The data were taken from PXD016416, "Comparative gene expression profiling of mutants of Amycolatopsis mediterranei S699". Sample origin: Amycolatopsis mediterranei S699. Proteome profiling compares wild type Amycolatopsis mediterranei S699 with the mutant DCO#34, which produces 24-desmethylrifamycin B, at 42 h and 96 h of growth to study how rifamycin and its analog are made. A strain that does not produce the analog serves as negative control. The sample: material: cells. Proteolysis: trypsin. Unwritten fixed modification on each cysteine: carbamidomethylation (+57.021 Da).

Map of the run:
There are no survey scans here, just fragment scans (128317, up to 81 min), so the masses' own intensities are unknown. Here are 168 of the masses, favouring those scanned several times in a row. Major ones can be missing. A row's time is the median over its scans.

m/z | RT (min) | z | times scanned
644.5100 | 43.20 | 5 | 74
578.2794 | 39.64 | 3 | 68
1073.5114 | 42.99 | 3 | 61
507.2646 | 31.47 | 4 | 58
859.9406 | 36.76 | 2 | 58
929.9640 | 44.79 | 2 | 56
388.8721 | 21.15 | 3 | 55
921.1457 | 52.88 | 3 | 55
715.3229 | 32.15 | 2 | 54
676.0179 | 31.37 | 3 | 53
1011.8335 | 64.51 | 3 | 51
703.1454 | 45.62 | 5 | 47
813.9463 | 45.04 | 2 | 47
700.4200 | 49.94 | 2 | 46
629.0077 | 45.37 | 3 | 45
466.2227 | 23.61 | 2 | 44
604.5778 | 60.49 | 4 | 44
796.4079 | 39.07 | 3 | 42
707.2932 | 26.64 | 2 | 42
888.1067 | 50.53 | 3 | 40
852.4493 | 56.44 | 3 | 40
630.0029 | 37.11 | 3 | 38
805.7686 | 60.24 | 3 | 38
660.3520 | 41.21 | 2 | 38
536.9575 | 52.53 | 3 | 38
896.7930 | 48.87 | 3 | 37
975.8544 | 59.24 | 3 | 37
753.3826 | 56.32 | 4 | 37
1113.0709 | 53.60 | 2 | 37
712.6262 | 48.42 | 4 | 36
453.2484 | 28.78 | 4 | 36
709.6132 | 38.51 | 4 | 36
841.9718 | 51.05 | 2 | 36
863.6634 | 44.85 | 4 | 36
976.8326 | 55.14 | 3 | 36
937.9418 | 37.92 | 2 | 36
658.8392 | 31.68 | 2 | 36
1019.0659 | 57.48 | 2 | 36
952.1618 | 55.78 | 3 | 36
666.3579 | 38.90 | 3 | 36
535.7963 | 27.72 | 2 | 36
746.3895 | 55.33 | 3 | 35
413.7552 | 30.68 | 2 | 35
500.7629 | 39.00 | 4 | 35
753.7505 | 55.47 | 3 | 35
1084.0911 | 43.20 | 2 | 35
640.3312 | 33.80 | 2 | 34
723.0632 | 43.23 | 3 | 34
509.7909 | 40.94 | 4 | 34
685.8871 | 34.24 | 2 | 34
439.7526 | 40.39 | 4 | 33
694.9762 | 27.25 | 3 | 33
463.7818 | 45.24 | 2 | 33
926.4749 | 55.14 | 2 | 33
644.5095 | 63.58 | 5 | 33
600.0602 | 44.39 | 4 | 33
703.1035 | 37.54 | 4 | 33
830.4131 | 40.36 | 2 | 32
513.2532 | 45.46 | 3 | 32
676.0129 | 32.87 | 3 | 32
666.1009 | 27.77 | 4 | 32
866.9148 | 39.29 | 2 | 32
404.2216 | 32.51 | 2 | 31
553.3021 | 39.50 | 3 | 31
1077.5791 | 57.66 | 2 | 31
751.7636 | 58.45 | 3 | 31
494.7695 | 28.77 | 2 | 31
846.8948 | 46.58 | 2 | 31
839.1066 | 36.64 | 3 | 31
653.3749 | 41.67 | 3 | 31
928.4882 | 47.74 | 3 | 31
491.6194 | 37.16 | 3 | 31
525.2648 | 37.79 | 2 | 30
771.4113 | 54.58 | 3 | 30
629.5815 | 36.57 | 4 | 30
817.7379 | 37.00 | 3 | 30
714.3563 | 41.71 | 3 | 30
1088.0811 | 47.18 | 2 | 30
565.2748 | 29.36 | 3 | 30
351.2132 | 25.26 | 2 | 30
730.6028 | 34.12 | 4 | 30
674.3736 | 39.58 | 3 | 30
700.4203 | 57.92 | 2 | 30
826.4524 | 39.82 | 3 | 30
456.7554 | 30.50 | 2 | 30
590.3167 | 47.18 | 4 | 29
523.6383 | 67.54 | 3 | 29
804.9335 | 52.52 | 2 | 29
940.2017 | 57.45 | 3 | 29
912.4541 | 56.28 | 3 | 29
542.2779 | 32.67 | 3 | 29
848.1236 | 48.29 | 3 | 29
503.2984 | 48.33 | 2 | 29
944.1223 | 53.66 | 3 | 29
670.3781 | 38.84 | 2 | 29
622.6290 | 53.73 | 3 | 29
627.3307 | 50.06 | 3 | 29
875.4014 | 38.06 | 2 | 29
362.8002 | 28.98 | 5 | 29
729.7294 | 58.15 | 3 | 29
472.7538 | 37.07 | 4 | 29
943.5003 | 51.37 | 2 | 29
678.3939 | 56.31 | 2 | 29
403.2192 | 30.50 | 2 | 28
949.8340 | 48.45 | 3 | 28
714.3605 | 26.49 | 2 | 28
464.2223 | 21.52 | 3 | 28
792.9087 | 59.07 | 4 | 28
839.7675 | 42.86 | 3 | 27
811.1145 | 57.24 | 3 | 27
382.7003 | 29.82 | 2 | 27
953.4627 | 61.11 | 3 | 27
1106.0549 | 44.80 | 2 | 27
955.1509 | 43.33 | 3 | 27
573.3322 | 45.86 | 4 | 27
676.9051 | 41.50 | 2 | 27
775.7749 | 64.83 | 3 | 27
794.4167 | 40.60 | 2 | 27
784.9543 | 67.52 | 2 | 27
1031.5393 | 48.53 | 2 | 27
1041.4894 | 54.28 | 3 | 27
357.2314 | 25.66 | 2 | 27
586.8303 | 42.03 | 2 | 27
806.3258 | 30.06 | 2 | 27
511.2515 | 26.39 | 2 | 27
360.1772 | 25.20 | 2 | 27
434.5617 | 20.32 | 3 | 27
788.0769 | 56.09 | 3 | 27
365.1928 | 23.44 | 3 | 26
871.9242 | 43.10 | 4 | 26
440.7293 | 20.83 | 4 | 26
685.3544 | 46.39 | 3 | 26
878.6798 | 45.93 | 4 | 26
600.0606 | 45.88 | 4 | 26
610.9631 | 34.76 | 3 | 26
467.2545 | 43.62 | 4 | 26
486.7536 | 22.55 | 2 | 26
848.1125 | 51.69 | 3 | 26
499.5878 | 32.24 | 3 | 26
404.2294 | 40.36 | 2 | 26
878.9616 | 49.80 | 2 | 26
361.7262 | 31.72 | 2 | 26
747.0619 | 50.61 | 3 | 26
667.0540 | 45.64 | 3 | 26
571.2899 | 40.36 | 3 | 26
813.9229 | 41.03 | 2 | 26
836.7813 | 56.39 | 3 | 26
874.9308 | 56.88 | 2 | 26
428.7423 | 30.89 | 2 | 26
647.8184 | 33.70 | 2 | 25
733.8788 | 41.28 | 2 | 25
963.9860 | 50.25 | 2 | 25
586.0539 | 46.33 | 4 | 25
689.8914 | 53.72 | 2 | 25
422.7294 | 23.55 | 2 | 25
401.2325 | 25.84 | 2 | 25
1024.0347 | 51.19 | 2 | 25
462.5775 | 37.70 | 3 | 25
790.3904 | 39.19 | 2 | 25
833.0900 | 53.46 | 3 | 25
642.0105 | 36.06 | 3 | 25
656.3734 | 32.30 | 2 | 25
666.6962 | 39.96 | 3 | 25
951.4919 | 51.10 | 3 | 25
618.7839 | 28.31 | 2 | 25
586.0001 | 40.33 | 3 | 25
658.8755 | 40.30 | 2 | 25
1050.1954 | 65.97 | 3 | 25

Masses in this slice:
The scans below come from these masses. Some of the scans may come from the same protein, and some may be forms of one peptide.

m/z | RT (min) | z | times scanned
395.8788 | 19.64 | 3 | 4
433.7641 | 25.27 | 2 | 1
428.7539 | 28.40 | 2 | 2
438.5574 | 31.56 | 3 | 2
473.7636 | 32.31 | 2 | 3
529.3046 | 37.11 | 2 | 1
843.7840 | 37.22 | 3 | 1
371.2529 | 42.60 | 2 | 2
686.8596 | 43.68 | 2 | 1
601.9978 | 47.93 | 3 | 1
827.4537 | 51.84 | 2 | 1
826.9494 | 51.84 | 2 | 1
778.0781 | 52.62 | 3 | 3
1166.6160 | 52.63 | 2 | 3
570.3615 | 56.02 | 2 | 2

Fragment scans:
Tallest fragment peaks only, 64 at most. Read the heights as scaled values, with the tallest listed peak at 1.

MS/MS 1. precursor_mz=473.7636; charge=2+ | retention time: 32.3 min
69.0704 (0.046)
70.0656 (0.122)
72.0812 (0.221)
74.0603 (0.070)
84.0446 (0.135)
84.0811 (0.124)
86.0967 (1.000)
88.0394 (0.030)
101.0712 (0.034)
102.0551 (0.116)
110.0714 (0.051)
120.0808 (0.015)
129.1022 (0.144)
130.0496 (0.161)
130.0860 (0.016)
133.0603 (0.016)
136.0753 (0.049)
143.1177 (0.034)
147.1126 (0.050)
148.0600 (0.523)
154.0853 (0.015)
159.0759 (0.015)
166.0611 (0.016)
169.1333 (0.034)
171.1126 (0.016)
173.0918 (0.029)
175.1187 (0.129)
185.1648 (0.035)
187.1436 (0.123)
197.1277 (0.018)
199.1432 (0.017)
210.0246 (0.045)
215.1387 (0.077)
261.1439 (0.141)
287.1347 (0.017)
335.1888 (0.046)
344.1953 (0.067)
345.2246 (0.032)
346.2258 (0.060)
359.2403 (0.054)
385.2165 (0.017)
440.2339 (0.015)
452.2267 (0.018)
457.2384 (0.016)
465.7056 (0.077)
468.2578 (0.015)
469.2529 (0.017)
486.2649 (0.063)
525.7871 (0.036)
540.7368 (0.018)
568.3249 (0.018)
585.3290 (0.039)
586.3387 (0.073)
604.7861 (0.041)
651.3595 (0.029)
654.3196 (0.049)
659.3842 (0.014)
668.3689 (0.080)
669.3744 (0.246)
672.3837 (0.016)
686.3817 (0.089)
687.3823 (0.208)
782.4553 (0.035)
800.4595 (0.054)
Fragment ions: nothing assigned
Plausible peptides: no reliable match

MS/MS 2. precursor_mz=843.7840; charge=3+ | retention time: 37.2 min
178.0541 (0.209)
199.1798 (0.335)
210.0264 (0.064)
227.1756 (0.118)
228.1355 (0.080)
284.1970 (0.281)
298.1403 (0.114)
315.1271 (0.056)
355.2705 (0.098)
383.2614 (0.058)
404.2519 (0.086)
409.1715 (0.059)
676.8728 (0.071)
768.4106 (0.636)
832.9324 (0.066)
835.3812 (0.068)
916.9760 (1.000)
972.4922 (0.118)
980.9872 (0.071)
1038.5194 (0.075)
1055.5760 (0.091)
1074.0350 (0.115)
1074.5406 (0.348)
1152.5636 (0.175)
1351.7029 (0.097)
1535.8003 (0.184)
Fragment ions: 404.2519 = y4; 1055.5760 = y10; 1535.8003 = y15; 768.4106 = y15^2+; 832.9324 = y16^2+; 916.9760 = y18^2+; 1038.5194 = y20^2+; 1074.0350 = y21^2+; 227.1756 = b2; 284.1970 = b3; 383.2614 = b4; 972.4922 = y19-NH3^2+; 1074.5406 = b11-NH3; 199.1798 = a2; 355.2705 = a4; 228.1355 = GVA internal; 298.1403 = PAE internal; 315.1271 = ADQ internal
Plausible peptides:
- LIGVADQPAEPSPAQPSRPVDASVK: good, 90%

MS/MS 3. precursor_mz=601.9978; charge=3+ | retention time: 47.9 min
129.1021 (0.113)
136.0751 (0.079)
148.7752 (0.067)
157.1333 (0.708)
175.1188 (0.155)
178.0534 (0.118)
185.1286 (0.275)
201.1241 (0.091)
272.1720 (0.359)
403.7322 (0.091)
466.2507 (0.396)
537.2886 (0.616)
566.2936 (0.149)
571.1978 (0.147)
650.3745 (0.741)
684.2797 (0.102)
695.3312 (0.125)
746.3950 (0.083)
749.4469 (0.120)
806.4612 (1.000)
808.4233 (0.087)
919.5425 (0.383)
Fragment ions: 175.1188 = y1; 272.1720 = y2; 466.2507 = y4; 537.2886 = y5; 650.3745 = y6; 749.4469 = y7; 806.4612 = y8; 403.7322 = y8^2+; 919.5425 = y9; 746.3950 = y15^2+; 185.1286 = b2; 157.1333 = a2
Plausible peptides:
- ALQTGDADLLGVLAGHPR: firm, 99%

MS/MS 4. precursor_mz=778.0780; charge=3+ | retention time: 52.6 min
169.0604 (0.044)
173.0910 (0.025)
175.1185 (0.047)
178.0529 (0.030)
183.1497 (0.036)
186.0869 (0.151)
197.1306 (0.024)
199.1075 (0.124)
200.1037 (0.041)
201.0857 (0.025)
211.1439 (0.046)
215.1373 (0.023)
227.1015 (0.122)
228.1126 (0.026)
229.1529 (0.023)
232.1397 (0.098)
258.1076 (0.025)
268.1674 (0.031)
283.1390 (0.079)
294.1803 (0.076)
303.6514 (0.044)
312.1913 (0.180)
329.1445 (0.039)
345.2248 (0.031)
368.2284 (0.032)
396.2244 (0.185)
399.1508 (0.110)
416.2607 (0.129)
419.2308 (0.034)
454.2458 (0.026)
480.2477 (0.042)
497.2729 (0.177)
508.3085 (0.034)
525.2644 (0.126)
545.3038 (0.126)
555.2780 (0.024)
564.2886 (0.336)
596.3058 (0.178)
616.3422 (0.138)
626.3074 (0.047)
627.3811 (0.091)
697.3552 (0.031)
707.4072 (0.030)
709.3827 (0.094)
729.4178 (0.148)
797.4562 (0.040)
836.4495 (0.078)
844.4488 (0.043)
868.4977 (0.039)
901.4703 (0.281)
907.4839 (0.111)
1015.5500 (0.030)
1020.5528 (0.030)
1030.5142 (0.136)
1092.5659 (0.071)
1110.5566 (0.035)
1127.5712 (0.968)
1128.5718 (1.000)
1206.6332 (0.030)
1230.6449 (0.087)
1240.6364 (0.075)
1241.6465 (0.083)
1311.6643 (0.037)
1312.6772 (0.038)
Fragment ions: 175.1185 = y1; 232.1397 = y2; 345.2248 = y3; 416.2607 = y4; 545.3038 = y5; 616.3422 = y6; 729.4178 = y7; 844.4488 = y8; 901.4703 = y9; 1030.5142 = y10; 1127.5712 = y11; 564.2886 = y11^2+; 1240.6364 = y12; 186.0869 = b2; 283.1390 = b3; 396.2244 = b4; 497.2729 = b5; 1092.5659 = b11; 555.2780 = y11-H2O^2+; 169.0604 = b2-NH3; 480.2477 = b5-NH3; 368.2284 = a4; 173.0910 = EA-CO internal; 183.1497 = PL-CO internal; 199.1075 = TP internal; 200.1037 = AQ internal; 201.0857 = EA internal; 211.1439 = PL internal; 215.1373 = LT internal; 227.1015 = PE internal; 258.1076 = QE internal; 268.1674 = PVA internal; 294.1803 = PLT-H2O internal; 312.1913 = PLT internal; 329.1445 = AQE internal; 399.1508 = PEGD internal; 508.3085 = PLTPV internal; 525.2644 = PVAQE internal; 596.3058 = PVAQEA internal; 1128.5718 = y11 iso1; 1241.6465 = y12 iso1
Plausible peptides:
- ANPLTPVAQEALPEGDLAEALGR: firm, 99%

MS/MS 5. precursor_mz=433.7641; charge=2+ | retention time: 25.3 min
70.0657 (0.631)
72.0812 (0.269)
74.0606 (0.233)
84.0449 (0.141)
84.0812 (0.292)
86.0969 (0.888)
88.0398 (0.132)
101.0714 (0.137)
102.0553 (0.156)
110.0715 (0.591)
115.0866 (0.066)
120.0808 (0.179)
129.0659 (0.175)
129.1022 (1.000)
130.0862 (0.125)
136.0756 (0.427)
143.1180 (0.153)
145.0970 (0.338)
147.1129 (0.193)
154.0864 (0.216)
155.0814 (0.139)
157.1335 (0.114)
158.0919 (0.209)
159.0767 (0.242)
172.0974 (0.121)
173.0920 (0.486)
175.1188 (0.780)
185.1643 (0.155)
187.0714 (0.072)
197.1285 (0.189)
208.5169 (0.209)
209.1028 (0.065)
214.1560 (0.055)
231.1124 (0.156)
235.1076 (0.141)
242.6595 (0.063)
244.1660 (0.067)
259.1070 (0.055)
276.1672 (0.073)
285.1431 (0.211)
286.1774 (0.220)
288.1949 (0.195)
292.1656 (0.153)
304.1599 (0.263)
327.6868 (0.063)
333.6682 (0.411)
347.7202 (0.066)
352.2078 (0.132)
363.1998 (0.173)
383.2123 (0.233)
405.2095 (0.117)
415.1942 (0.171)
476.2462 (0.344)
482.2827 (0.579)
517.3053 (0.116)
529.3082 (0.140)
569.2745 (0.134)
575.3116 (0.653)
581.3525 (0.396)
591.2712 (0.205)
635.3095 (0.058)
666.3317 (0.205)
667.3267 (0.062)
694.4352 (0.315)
Fragment ions: 175.1188 = y1; 383.2123 = y3; 482.2827 = y4; 581.3525 = y5; 694.4352 = y6; 347.7202 = y6^2+; 173.0920 = b2; 286.1774 = b3; 158.0919 = y1-NH3; 155.0814 = b2-H2O; 74.0606 = a1; 145.0970 = a2; 72.0812 = Imm-V; 86.0969 = Imm-L/I; 110.0715 = Imm-H
Plausible peptides:
- TALVVAHR: firm, 99%

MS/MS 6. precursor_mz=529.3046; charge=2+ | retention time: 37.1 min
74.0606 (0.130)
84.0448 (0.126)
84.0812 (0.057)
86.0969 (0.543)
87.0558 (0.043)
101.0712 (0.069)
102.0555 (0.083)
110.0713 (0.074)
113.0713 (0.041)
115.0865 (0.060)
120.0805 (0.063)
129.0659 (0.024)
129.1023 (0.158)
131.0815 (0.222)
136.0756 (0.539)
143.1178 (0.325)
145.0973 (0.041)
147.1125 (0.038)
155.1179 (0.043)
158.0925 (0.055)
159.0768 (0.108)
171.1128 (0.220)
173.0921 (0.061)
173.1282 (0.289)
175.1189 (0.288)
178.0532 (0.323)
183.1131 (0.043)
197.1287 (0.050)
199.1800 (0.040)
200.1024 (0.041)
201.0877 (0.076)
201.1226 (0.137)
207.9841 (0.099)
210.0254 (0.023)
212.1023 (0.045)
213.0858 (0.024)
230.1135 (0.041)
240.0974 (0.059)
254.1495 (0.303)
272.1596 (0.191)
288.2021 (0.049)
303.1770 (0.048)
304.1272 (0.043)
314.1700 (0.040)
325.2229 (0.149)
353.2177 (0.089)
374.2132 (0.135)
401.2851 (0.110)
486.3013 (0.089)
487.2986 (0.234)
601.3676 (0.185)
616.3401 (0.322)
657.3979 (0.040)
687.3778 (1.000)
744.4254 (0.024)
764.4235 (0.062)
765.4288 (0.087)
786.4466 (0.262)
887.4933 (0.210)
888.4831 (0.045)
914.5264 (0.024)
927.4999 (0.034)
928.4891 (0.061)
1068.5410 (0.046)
Fragment ions: 175.1189 = y1; 303.1770 = y2; 374.2132 = y3; 487.2986 = y4; 616.3401 = y5; 687.3778 = y6; 786.4466 = y7; 887.4933 = y8; 171.1128 = b2; 272.1596 = b3; 158.0925 = y1-NH3; 254.1495 = b3-H2O; 353.2177 = b4-H2O; 143.1178 = a2; 173.0921 = AE-CO internal; 173.1282 = TV-CO internal; 183.1131 = TV-H2O internal; 200.1024 = AQ internal; 201.0877 = AE internal; 201.1226 = TV internal; 314.1700 = AEI internal; 74.0606 = Imm-T; 84.0448 = Imm-E-H2O; 86.0969 = Imm-L/I; 101.0712 = Imm-Q; 102.0555 = Imm-E
Plausible peptides:
- GLTVAEIAQR: firm, 99%

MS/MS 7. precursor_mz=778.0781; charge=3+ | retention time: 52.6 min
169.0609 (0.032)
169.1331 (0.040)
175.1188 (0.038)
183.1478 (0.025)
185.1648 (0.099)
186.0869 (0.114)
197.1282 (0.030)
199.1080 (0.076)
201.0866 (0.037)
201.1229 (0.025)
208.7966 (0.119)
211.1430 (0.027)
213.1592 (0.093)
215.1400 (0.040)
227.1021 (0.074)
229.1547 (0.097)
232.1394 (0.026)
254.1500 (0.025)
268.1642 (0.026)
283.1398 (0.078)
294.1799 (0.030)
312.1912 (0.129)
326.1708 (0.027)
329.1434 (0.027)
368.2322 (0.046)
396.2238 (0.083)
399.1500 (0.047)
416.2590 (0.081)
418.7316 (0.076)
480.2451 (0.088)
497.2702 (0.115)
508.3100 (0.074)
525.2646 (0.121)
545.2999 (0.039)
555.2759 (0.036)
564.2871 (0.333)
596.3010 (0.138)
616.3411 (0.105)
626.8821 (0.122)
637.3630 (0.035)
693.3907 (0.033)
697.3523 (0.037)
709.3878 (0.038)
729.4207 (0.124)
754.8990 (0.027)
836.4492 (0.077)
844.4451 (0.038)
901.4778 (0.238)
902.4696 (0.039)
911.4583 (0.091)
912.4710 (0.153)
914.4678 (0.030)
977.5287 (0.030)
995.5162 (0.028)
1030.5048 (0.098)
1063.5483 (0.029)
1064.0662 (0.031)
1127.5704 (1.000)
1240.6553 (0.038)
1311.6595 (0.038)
The same precursor as scan 4 and at about the same time. Shared peaks include scan 4's y6, y7, y8, y9, y10, y11, y11^2+ and y12.
Fragment ions: 175.1188 = y1; 232.1394 = y2; 416.2590 = y4; 545.2999 = y5; 616.3411 = y6; 729.4207 = y7; 844.4451 = y8; 901.4778 = y9; 1030.5048 = y10; 1127.5704 = y11; 564.2871 = y11^2+; 1240.6553 = y12; 186.0869 = b2; 283.1398 = b3; 396.2238 = b4; 497.2702 = b5; 693.3907 = b7; 555.2759 = y11-H2O^2+; 169.0609 = b2-NH3; 480.2451 = b5-NH3; 169.1331 = PV-CO internal; 183.1478 = PL-CO internal; 197.1282 = PV internal; 199.1080 = TP internal; 201.0866 = EA internal; 211.1430 = PL internal; 215.1400 = LT internal; 227.1021 = PE internal; 268.1642 = PVA internal; 294.1799 = PLT-H2O internal; 312.1912 = PLT internal; 329.1434 = AQE internal; 399.1500 = PEGD internal; 508.3100 = PLTPV internal; 525.2646 = PVAQE internal; 596.3010 = PVAQEA internal
Plausible peptides:
- ANPLTPVAQEALPEGDLAEALGR: firm, 99%

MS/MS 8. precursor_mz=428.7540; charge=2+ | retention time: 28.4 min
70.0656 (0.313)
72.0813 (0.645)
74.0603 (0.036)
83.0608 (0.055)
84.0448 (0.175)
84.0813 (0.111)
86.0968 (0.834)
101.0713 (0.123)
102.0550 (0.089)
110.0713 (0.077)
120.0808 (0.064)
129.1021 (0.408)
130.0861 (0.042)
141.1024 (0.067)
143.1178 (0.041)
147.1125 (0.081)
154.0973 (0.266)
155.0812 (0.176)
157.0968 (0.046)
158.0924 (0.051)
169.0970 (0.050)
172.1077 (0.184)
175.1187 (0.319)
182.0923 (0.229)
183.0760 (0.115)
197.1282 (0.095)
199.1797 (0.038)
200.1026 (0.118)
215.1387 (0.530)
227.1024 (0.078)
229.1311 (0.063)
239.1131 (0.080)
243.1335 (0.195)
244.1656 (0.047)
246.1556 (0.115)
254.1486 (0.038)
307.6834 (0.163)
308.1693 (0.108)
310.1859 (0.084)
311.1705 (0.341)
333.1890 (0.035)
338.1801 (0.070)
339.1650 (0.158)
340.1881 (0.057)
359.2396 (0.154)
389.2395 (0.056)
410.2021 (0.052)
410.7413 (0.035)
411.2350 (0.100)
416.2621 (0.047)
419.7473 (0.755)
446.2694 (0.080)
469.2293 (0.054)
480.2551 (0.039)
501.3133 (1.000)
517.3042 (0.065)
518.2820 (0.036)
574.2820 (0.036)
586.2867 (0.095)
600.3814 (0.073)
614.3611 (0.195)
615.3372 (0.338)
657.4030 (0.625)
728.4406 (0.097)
Fragment ions: 175.1187 = y1; 246.1556 = y2; 359.2396 = y3; 501.3133 = y5; 600.3814 = y6; 657.4030 = y7; 728.4406 = y8; 200.1026 = b2; 158.0924 = y1-NH3; 182.0923 = b2-H2O; 183.0760 = b2-NH3; 239.1131 = b3-H2O; 338.1801 = b4-H2O; 339.1650 = b4-NH3; 410.2021 = b5-NH3; 480.2551 = b6-H2O; 101.0713 = a1; 172.1077 = a2; 229.1311 = a3; 419.7473 = p-H2O^2+; 129.1021 = GV-CO internal; 157.0968 = GV internal; 72.0813 = Imm-V; 84.0448 = Imm-Q-NH3; 86.0968 = Imm-L/I
Plausible peptides:
- QAGVAALAR: firm, 99%
Further peaks fit a co-eluting peptide: LEPELEK, charge 2, m/z 429.23; its peaks: 147.1125 = y1; 243.1335 = b2; 340.1881 = b3; 389.2395 = y3; 469.2293 = b4; 518.2820 = y4; 615.3372 = y5

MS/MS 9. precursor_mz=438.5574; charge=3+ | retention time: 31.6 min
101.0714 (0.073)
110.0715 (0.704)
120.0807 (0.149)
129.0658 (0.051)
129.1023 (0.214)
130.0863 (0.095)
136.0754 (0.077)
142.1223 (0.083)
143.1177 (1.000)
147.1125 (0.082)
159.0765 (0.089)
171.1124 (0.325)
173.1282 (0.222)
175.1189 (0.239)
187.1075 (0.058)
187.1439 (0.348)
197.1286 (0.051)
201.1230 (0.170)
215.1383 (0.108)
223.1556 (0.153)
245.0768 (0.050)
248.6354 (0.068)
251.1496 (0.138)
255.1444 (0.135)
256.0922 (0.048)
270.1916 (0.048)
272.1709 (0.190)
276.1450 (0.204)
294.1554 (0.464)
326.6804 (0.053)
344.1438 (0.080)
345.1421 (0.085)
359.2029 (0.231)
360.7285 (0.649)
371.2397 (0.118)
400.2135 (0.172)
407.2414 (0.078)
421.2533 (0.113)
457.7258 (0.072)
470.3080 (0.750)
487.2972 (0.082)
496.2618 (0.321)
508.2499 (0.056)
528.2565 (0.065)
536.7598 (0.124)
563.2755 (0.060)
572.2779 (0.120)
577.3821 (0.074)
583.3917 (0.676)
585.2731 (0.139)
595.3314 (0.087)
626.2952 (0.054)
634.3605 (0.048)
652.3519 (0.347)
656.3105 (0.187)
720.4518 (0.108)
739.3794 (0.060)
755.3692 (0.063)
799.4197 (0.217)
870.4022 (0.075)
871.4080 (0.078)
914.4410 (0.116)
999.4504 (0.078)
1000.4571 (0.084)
Fragment ions: 175.1189 = y1; 272.1709 = y2; 359.2029 = y3; 496.2618 = y4; 248.6354 = y4^2+; 595.3314 = y5; 652.3519 = y6; 326.6804 = y6^2+; 799.4197 = y7; 914.4410 = y8; 457.7258 = y8^2+; 508.2499 = y9^2+; 536.7598 = y10^2+; 572.2779 = y11^2+; 171.1124 = b2; 400.2135 = b5; 255.1444 = y2-NH3; 563.2755 = y11-H2O^2+; 143.1177 = a2; 101.0714 = AG-CO internal; 129.0658 = AG internal; 159.0765 = GT internal; 294.1554 = GVH internal; 345.1421 = AGTD internal; 110.0715 = Imm-H; 120.0807 = Imm-F
Plausible peptides:
- AVAGTDFGVHSPR: firm, 99%

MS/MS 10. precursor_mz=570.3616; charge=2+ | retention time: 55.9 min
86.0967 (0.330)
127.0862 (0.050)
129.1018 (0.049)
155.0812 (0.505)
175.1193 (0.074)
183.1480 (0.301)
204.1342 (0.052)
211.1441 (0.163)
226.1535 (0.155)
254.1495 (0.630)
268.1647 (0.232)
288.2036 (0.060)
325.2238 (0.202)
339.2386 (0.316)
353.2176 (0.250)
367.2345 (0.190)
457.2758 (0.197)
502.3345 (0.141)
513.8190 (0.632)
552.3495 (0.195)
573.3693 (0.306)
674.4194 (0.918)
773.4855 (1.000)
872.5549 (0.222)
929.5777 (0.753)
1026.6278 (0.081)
Fragment ions: 175.1193 = y1; 288.2036 = y2; 502.3345 = y4; 573.3693 = y5; 674.4194 = y6; 773.4855 = y7; 872.5549 = y8; 929.5777 = y9; 1026.6278 = y10; 513.8190 = y10^2+; 211.1441 = b2; 268.1647 = b3; 367.2345 = b4; 183.1480 = a2; 339.2386 = a4; 127.0862 = PG-CO internal; 155.0812 = PG internal; 254.1495 = PGV internal; 353.2176 = PGVV internal; 86.0967 = Imm-L/I
Plausible peptides:
- LPGVVTATLLR: firm, 99%

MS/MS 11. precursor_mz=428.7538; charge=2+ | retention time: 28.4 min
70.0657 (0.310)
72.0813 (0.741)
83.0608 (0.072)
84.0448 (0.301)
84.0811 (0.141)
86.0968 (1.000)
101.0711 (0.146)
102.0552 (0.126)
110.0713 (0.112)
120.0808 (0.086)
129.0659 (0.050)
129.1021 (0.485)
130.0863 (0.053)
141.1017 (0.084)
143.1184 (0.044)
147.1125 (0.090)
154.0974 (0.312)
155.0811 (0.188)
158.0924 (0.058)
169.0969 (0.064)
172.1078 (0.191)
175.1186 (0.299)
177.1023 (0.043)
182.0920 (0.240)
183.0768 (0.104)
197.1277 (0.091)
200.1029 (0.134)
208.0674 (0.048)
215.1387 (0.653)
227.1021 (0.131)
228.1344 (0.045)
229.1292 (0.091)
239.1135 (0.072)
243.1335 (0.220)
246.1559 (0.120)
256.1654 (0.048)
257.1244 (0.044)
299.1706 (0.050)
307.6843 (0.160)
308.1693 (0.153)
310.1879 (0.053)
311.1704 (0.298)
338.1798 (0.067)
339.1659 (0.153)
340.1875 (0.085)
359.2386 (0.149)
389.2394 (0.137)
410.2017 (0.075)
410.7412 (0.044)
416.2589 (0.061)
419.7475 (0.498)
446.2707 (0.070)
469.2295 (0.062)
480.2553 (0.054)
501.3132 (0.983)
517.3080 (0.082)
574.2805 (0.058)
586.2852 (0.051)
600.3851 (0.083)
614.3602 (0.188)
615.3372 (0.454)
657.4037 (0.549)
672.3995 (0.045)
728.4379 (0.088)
The same precursor as scan 8 and at about the same time. Shared peaks include scan 8's b2, y1, y2, y3, y5, y6, y7 and y8.
Fragment ions: 175.1186 = y1; 246.1559 = y2; 359.2386 = y3; 501.3132 = y5; 600.3851 = y6; 657.4037 = y7; 728.4379 = y8; 200.1029 = b2; 257.1244 = b3; 158.0924 = y1-NH3; 182.0920 = b2-H2O; 183.0768 = b2-NH3; 239.1135 = b3-H2O; 338.1798 = b4-H2O; 339.1659 = b4-NH3; 410.2017 = b5-NH3; 480.2553 = b6-H2O; 101.0711 = a1; 172.1078 = a2; 229.1292 = a3; 419.7475 = p-H2O^2+; 129.0659 = AG internal; 228.1344 = AGV internal; 256.1654 = AAL internal; 299.1706 = AGVA internal; 72.0813 = Imm-V; 84.0448 = Imm-Q-NH3; 86.0968 = Imm-L/I
Plausible peptides:
- QAGVAALAR: firm, 99%
Further peaks fit a co-eluting peptide: LEPELEK, charge 2, m/z 429.23; its peaks: 147.1125 = y1; 243.1335 = b2; 340.1875 = b3; 389.2394 = y3; 469.2295 = b4; 615.3372 = y5

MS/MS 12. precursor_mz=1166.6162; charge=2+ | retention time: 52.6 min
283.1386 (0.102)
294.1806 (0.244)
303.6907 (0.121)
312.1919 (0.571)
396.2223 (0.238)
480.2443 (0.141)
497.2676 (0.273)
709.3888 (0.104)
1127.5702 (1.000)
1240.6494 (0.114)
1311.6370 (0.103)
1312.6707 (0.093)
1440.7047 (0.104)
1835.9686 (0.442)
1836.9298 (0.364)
Same neutral mass as scan 7, in a different charge state and at about the same time. Shared peaks include scan 7's b3, b4, b5, y11 and y12.
Fragment ions: 1127.5702 = y11; 1240.6494 = y12; 1440.7047 = y14; 1835.9686 = y18; 283.1386 = b3; 396.2223 = b4; 497.2676 = b5; 480.2443 = b5-NH3; 294.1806 = PLT-H2O internal; 312.1919 = PLT internal
Plausible peptides:
- ANPLTPVAQEALPEGDLAEALGR: good, 90%

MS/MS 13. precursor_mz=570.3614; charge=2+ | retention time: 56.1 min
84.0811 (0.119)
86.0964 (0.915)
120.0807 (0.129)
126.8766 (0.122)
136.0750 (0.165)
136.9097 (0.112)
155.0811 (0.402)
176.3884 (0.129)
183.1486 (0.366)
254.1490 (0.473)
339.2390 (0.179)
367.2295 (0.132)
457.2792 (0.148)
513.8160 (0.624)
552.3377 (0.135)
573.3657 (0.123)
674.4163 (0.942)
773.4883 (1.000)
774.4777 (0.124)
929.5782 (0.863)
Same precursor as scan 10 and at about the same time. Recurring here: that scan's b4, y5, y6, y7, y9 and y10^2+.
Fragment ions: 573.3657 = y5; 674.4163 = y6; 773.4883 = y7; 929.5782 = y9; 513.8160 = y10^2+; 367.2295 = b4; 183.1486 = a2; 339.2390 = a4; 155.0811 = PG internal; 254.1490 = PGV internal; 86.0964 = Imm-L/I
Plausible peptides:
- LPGVVTATLLR: firm, 99%

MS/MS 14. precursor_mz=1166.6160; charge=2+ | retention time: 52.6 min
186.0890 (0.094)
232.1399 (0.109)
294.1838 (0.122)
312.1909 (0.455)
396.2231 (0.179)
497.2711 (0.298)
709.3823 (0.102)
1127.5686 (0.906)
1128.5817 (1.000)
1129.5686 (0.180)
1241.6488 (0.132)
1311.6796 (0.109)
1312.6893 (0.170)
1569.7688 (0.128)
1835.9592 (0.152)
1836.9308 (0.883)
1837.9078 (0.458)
The same precursor as scan 12 and at about the same time. Recurring here: that scan's b4, b5, y11 and y18.
Fragment ions: 232.1399 = y2; 1127.5686 = y11; 1311.6796 = y13; 1835.9592 = y18; 186.0890 = b2; 396.2231 = b4; 497.2711 = b5; 312.1909 = PLT internal; 1128.5817 = y11 iso1; 1312.6893 = y13 iso1
Plausible peptides:
- ANPLTPVAQEALPEGDLAEALGR: good, 90%

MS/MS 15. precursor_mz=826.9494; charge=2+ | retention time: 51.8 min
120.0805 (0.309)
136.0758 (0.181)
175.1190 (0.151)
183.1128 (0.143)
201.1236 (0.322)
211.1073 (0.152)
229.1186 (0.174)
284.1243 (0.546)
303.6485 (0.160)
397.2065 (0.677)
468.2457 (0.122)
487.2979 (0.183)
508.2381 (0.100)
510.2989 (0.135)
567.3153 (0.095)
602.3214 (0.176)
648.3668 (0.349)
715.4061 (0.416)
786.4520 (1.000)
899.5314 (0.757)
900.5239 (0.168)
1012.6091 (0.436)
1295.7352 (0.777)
Fragment ions: 175.1190 = y1; 487.2979 = y5; 602.3214 = y6; 715.4061 = y7; 786.4520 = y8; 899.5314 = y9; 1012.6091 = y10; 1295.7352 = y13; 648.3668 = y13^2+; 229.1186 = b2; 211.1073 = b2-H2O; 201.1236 = a2; 284.1243 = EPG internal; 397.2065 = PGEL internal
Plausible peptides:
- EVEPGELIAIDAAGLR: firm, 99%

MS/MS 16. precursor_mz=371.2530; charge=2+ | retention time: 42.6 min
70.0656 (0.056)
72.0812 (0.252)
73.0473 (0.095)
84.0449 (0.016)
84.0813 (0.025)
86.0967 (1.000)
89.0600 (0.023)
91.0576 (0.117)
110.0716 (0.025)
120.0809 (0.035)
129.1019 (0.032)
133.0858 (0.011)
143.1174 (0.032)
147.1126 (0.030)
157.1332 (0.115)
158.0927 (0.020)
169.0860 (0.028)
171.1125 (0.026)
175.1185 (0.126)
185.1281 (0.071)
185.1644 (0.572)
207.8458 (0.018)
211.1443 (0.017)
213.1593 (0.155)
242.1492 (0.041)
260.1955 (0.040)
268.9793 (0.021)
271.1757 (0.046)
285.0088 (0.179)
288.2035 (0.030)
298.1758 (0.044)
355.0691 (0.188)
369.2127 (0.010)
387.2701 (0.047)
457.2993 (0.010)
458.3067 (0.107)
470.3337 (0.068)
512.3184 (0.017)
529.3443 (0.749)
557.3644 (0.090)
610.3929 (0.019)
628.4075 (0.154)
Fragment ions: 175.1185 = y1; 288.2035 = y2; 387.2701 = y3; 458.3067 = y4; 529.3443 = y5; 628.4075 = y6; 213.1593 = b2; 158.0927 = y1-NH3; 271.1757 = y2-NH3; 512.3184 = y5-NH3; 185.1644 = a2; 143.1174 = VA-CO internal; 171.1125 = VA internal; 242.1492 = VAA internal; 72.0812 = Imm-V; 86.0967 = Imm-L/I
Plausible peptides:
- LVAAVLR: firm, 99%

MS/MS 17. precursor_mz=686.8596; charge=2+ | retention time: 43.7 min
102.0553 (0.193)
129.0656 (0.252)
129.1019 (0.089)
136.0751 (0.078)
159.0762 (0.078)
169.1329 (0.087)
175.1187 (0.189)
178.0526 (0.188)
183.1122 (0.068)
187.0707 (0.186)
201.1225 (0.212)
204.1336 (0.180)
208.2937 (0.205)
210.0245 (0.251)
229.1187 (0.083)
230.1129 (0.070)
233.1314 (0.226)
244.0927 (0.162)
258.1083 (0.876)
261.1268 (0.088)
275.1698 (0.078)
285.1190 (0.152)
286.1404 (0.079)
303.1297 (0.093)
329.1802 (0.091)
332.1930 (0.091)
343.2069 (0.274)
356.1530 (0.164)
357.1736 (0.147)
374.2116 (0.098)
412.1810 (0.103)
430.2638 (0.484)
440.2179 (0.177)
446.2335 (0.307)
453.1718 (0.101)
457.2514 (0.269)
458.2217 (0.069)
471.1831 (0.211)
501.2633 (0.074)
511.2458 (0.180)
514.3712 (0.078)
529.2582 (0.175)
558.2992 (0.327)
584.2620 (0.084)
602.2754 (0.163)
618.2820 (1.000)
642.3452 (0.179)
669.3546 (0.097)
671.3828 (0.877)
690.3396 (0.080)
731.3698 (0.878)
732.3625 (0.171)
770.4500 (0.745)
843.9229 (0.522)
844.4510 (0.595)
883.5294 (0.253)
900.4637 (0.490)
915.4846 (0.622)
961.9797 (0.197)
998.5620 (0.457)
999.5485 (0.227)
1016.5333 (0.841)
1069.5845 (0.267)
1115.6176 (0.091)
Fragment ions: 204.1336 = y2; 275.1698 = y3; 332.1930 = y4; 446.2335 = y5; 618.2820 = y7; 731.3698 = y8; 844.4510 = y9; 915.4846 = y10; 1016.5333 = y11; 1115.6176 = y12; 558.2992 = y12^2+; 129.0656 = b2; 258.1083 = b3; 357.1736 = b4; 458.2217 = b5; 529.2582 = b6; 642.3452 = b7; 129.1019 = y1-H2O; 440.2179 = b5-H2O; 511.2458 = b6-H2O; 230.1129 = a3; 329.1802 = a4; 501.2633 = a6; 159.0762 = GE-CO internal; 183.1122 = VT-H2O internal; 187.0707 = GE internal; 201.1225 = VT internal; 229.1187 = EV internal; 286.1404 = GEV internal; 102.0553 = Imm-E
Plausible peptides:
- AGEVTALIGDNGAGK: firm, 99%

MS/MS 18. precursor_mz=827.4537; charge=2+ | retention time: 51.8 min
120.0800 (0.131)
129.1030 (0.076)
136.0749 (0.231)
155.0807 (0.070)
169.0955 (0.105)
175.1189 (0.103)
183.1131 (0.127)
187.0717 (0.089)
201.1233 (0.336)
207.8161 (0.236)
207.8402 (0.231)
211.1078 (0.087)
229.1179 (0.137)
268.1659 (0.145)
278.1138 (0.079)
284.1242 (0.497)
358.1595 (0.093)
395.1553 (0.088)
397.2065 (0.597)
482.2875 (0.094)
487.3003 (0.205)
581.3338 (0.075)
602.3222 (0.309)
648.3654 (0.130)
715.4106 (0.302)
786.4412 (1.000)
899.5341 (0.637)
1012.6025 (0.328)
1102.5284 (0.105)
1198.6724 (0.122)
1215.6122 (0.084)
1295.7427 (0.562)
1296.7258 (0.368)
Fragment ions: 175.1189 = y1; 487.3003 = y5; 602.3222 = y6; 715.4106 = y7; 786.4412 = y8; 899.5341 = y9; 1012.6025 = y10; 1198.6724 = y12; 1295.7427 = y13; 648.3654 = y13^2+; 229.1179 = b2; 358.1595 = b3; 211.1078 = b2-H2O; 201.1233 = a2; 155.0807 = PG internal; 187.0717 = GE internal; 284.1242 = EPG internal; 397.2065 = PGEL internal
Plausible peptides:
- EVEPGELIAIDAAGLR isolated at M+1: good, 90%

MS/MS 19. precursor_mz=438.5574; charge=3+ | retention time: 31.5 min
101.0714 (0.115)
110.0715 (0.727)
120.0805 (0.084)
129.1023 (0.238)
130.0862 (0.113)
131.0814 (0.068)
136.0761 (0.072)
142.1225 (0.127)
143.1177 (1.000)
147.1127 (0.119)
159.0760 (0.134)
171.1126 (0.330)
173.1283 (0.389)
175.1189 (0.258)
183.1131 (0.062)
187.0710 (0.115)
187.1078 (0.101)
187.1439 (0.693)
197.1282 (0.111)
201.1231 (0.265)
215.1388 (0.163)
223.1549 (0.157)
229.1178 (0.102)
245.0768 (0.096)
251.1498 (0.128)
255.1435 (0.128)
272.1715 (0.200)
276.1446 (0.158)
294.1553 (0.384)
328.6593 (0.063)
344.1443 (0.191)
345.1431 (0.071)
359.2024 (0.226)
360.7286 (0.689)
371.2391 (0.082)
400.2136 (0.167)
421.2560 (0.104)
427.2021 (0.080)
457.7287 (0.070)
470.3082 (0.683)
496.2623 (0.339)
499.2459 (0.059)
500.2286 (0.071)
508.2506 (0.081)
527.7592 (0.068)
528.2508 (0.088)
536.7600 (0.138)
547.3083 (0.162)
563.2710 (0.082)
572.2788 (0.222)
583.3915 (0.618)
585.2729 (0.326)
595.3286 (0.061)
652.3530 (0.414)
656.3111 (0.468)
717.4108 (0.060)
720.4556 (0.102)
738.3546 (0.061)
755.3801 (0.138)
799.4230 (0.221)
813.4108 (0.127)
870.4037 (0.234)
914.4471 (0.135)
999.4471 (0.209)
Same precursor as scan 9 and at about the same time. The peaks in common include scan 9's y5, y6, y7, y8, y8^2+, y9^2+, y10^2+ and y11^2+.
Fragment ions: 175.1189 = y1; 272.1715 = y2; 359.2024 = y3; 496.2623 = y4; 595.3286 = y5; 652.3530 = y6; 799.4230 = y7; 914.4471 = y8; 457.7287 = y8^2+; 508.2506 = y9^2+; 536.7600 = y10^2+; 572.2788 = y11^2+; 171.1126 = b2; 400.2136 = b5; 255.1435 = y2-NH3; 499.2459 = y9-H2O^2+; 527.7592 = y10-H2O^2+; 528.2508 = y10-NH3^2+; 563.2710 = y11-H2O^2+; 143.1177 = a2; 294.1553 = GVH internal; 345.1431 = AGTD internal; 110.0715 = Imm-H; 120.0805 = Imm-F
Plausible peptides:
- AVAGTDFGVHSPR: firm, 99%

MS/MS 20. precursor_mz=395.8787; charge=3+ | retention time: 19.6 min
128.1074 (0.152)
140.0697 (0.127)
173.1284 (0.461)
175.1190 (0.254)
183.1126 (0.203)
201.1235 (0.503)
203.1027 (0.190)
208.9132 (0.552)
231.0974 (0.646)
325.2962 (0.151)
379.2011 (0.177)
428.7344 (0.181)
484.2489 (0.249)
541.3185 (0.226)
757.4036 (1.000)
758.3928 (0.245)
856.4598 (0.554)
Fragment ions: 175.1190 = y1; 541.3185 = y4; 757.4036 = y6; 379.2011 = y6^2+; 856.4598 = y7; 428.7344 = y7^2+; 201.1235 = b2; 484.2489 = y8-H2O^2+; 183.1126 = b2-H2O; 173.1284 = a2; 203.1027 = TE-CO internal; 231.0974 = TE internal
Plausible peptides:
- VTEVSETHKR: firm, 99%

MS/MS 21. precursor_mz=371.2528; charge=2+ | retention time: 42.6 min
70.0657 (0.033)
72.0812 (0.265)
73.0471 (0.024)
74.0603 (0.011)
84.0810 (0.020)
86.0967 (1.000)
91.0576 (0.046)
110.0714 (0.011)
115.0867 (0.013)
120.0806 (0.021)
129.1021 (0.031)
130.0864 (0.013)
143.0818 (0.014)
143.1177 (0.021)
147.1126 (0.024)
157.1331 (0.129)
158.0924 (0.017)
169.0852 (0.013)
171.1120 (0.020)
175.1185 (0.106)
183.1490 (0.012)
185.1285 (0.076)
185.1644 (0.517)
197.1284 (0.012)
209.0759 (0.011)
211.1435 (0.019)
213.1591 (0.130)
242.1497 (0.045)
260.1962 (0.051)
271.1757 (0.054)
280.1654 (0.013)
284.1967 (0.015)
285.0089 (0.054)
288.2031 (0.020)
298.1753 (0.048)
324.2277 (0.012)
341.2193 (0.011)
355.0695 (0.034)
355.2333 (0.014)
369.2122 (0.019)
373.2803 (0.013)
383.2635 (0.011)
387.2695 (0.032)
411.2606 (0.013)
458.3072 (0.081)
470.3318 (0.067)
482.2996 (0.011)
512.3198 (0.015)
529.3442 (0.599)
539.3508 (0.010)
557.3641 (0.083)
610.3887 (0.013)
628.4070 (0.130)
The same precursor as scan 16 and at about the same time. Recurring here: that scan's b2, y1, y2, y3, y4, y5 and y6.
Fragment ions: 175.1185 = y1; 288.2031 = y2; 387.2695 = y3; 458.3072 = y4; 529.3442 = y5; 628.4070 = y6; 213.1591 = b2; 284.1967 = b3; 355.2333 = b4; 158.0924 = y1-NH3; 271.1757 = y2-NH3; 512.3198 = y5-NH3; 185.1644 = a2; 115.0867 = AA-CO internal; 143.0818 = AA internal; 143.1177 = VA-CO internal; 171.1120 = VA internal; 242.1497 = VAA internal; 341.2193 = VAAV internal; 72.0812 = Imm-V; 86.0967 = Imm-L/I
Plausible peptides:
- LVAAVLR: firm, 99%

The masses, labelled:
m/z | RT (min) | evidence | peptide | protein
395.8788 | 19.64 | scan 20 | VTEVSETHKR | FAD-dependent oxidoreductase (A0A9R0NT45)
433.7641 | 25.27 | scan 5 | TALVVAHR | Multidrug ABC transporter ATPase/permease (A0A9R0NZS3)
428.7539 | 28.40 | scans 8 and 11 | QAGVAALAR | Uncharacterized protein (A0A9R0NSD7)
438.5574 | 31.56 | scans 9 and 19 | AVAGTDFGVHSPR | FAD-dependent oxidoreductase (A0A9R0NT45)
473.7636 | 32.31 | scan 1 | unknown | -
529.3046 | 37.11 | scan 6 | GLTVAEIAQR | TetR family transcriptional regulator (A0A9R0P124)
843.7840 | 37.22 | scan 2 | LIGVADQPAEPSPAQPSRPVDASVK | Multidrug ABC transporter ATPase/permease (A0A9R0NZS3)
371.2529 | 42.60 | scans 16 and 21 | LVAAVLR | Uncharacterized protein (A0A9R0NSD7)
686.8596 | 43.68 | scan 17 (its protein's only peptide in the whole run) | AGEVTALIGDNGAGK | Sugar ABC transporter ATPase (A0A9R0U707) (rests on one peptide)
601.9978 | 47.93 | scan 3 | ALQTGDADLLGVLAGHPR | TetR family transcriptional regulator (A0A9R0P124)
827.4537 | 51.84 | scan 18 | EVEPGELIAIDAAGLR isolated at M+1 | purF
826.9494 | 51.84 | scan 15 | EVEPGELIAIDAAGLR | purF
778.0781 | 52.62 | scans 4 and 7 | ANPLTPVAQEALPEGDLAEALGR | Uncharacterized protein (A0A9R0NSD7)
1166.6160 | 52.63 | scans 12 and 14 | ANPLTPVAQEALPEGDLAEALGR | Uncharacterized protein (A0A9R0NSD7)
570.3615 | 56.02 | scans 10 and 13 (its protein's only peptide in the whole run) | LPGVVTATLLR | pyrC (rests on one peptide)

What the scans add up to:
- Scans 2 and 5: 2 peptides of Multidrug ABC transporter ATPase/permease (RAM_25610, A0A9R0NZS3). These scans cover residues 320-344 and 530-537 of its 583 residues.
- Scans 3 and 6: 2 peptides of TetR family transcriptional regulator (RAM_28990, A0A9R0P124). These scans cover residues 30-39 and 105-122 of its 240 residues.
- Scans 4, 7, 8, 11, 12, 14, 16 and 21: 3 peptides of Uncharacterized protein (RAM_06320, A0A9R0NSD7). These scans cover residues 8-16, 56-78 and 131-137 of its 183 residues.
- Scans 9, 19 and 20: 2 peptides of FAD-dependent oxidoreductase (RAM_08270, A0A9R0NT45). These scans cover residues 201-210 and 248-260 of its 483 residues.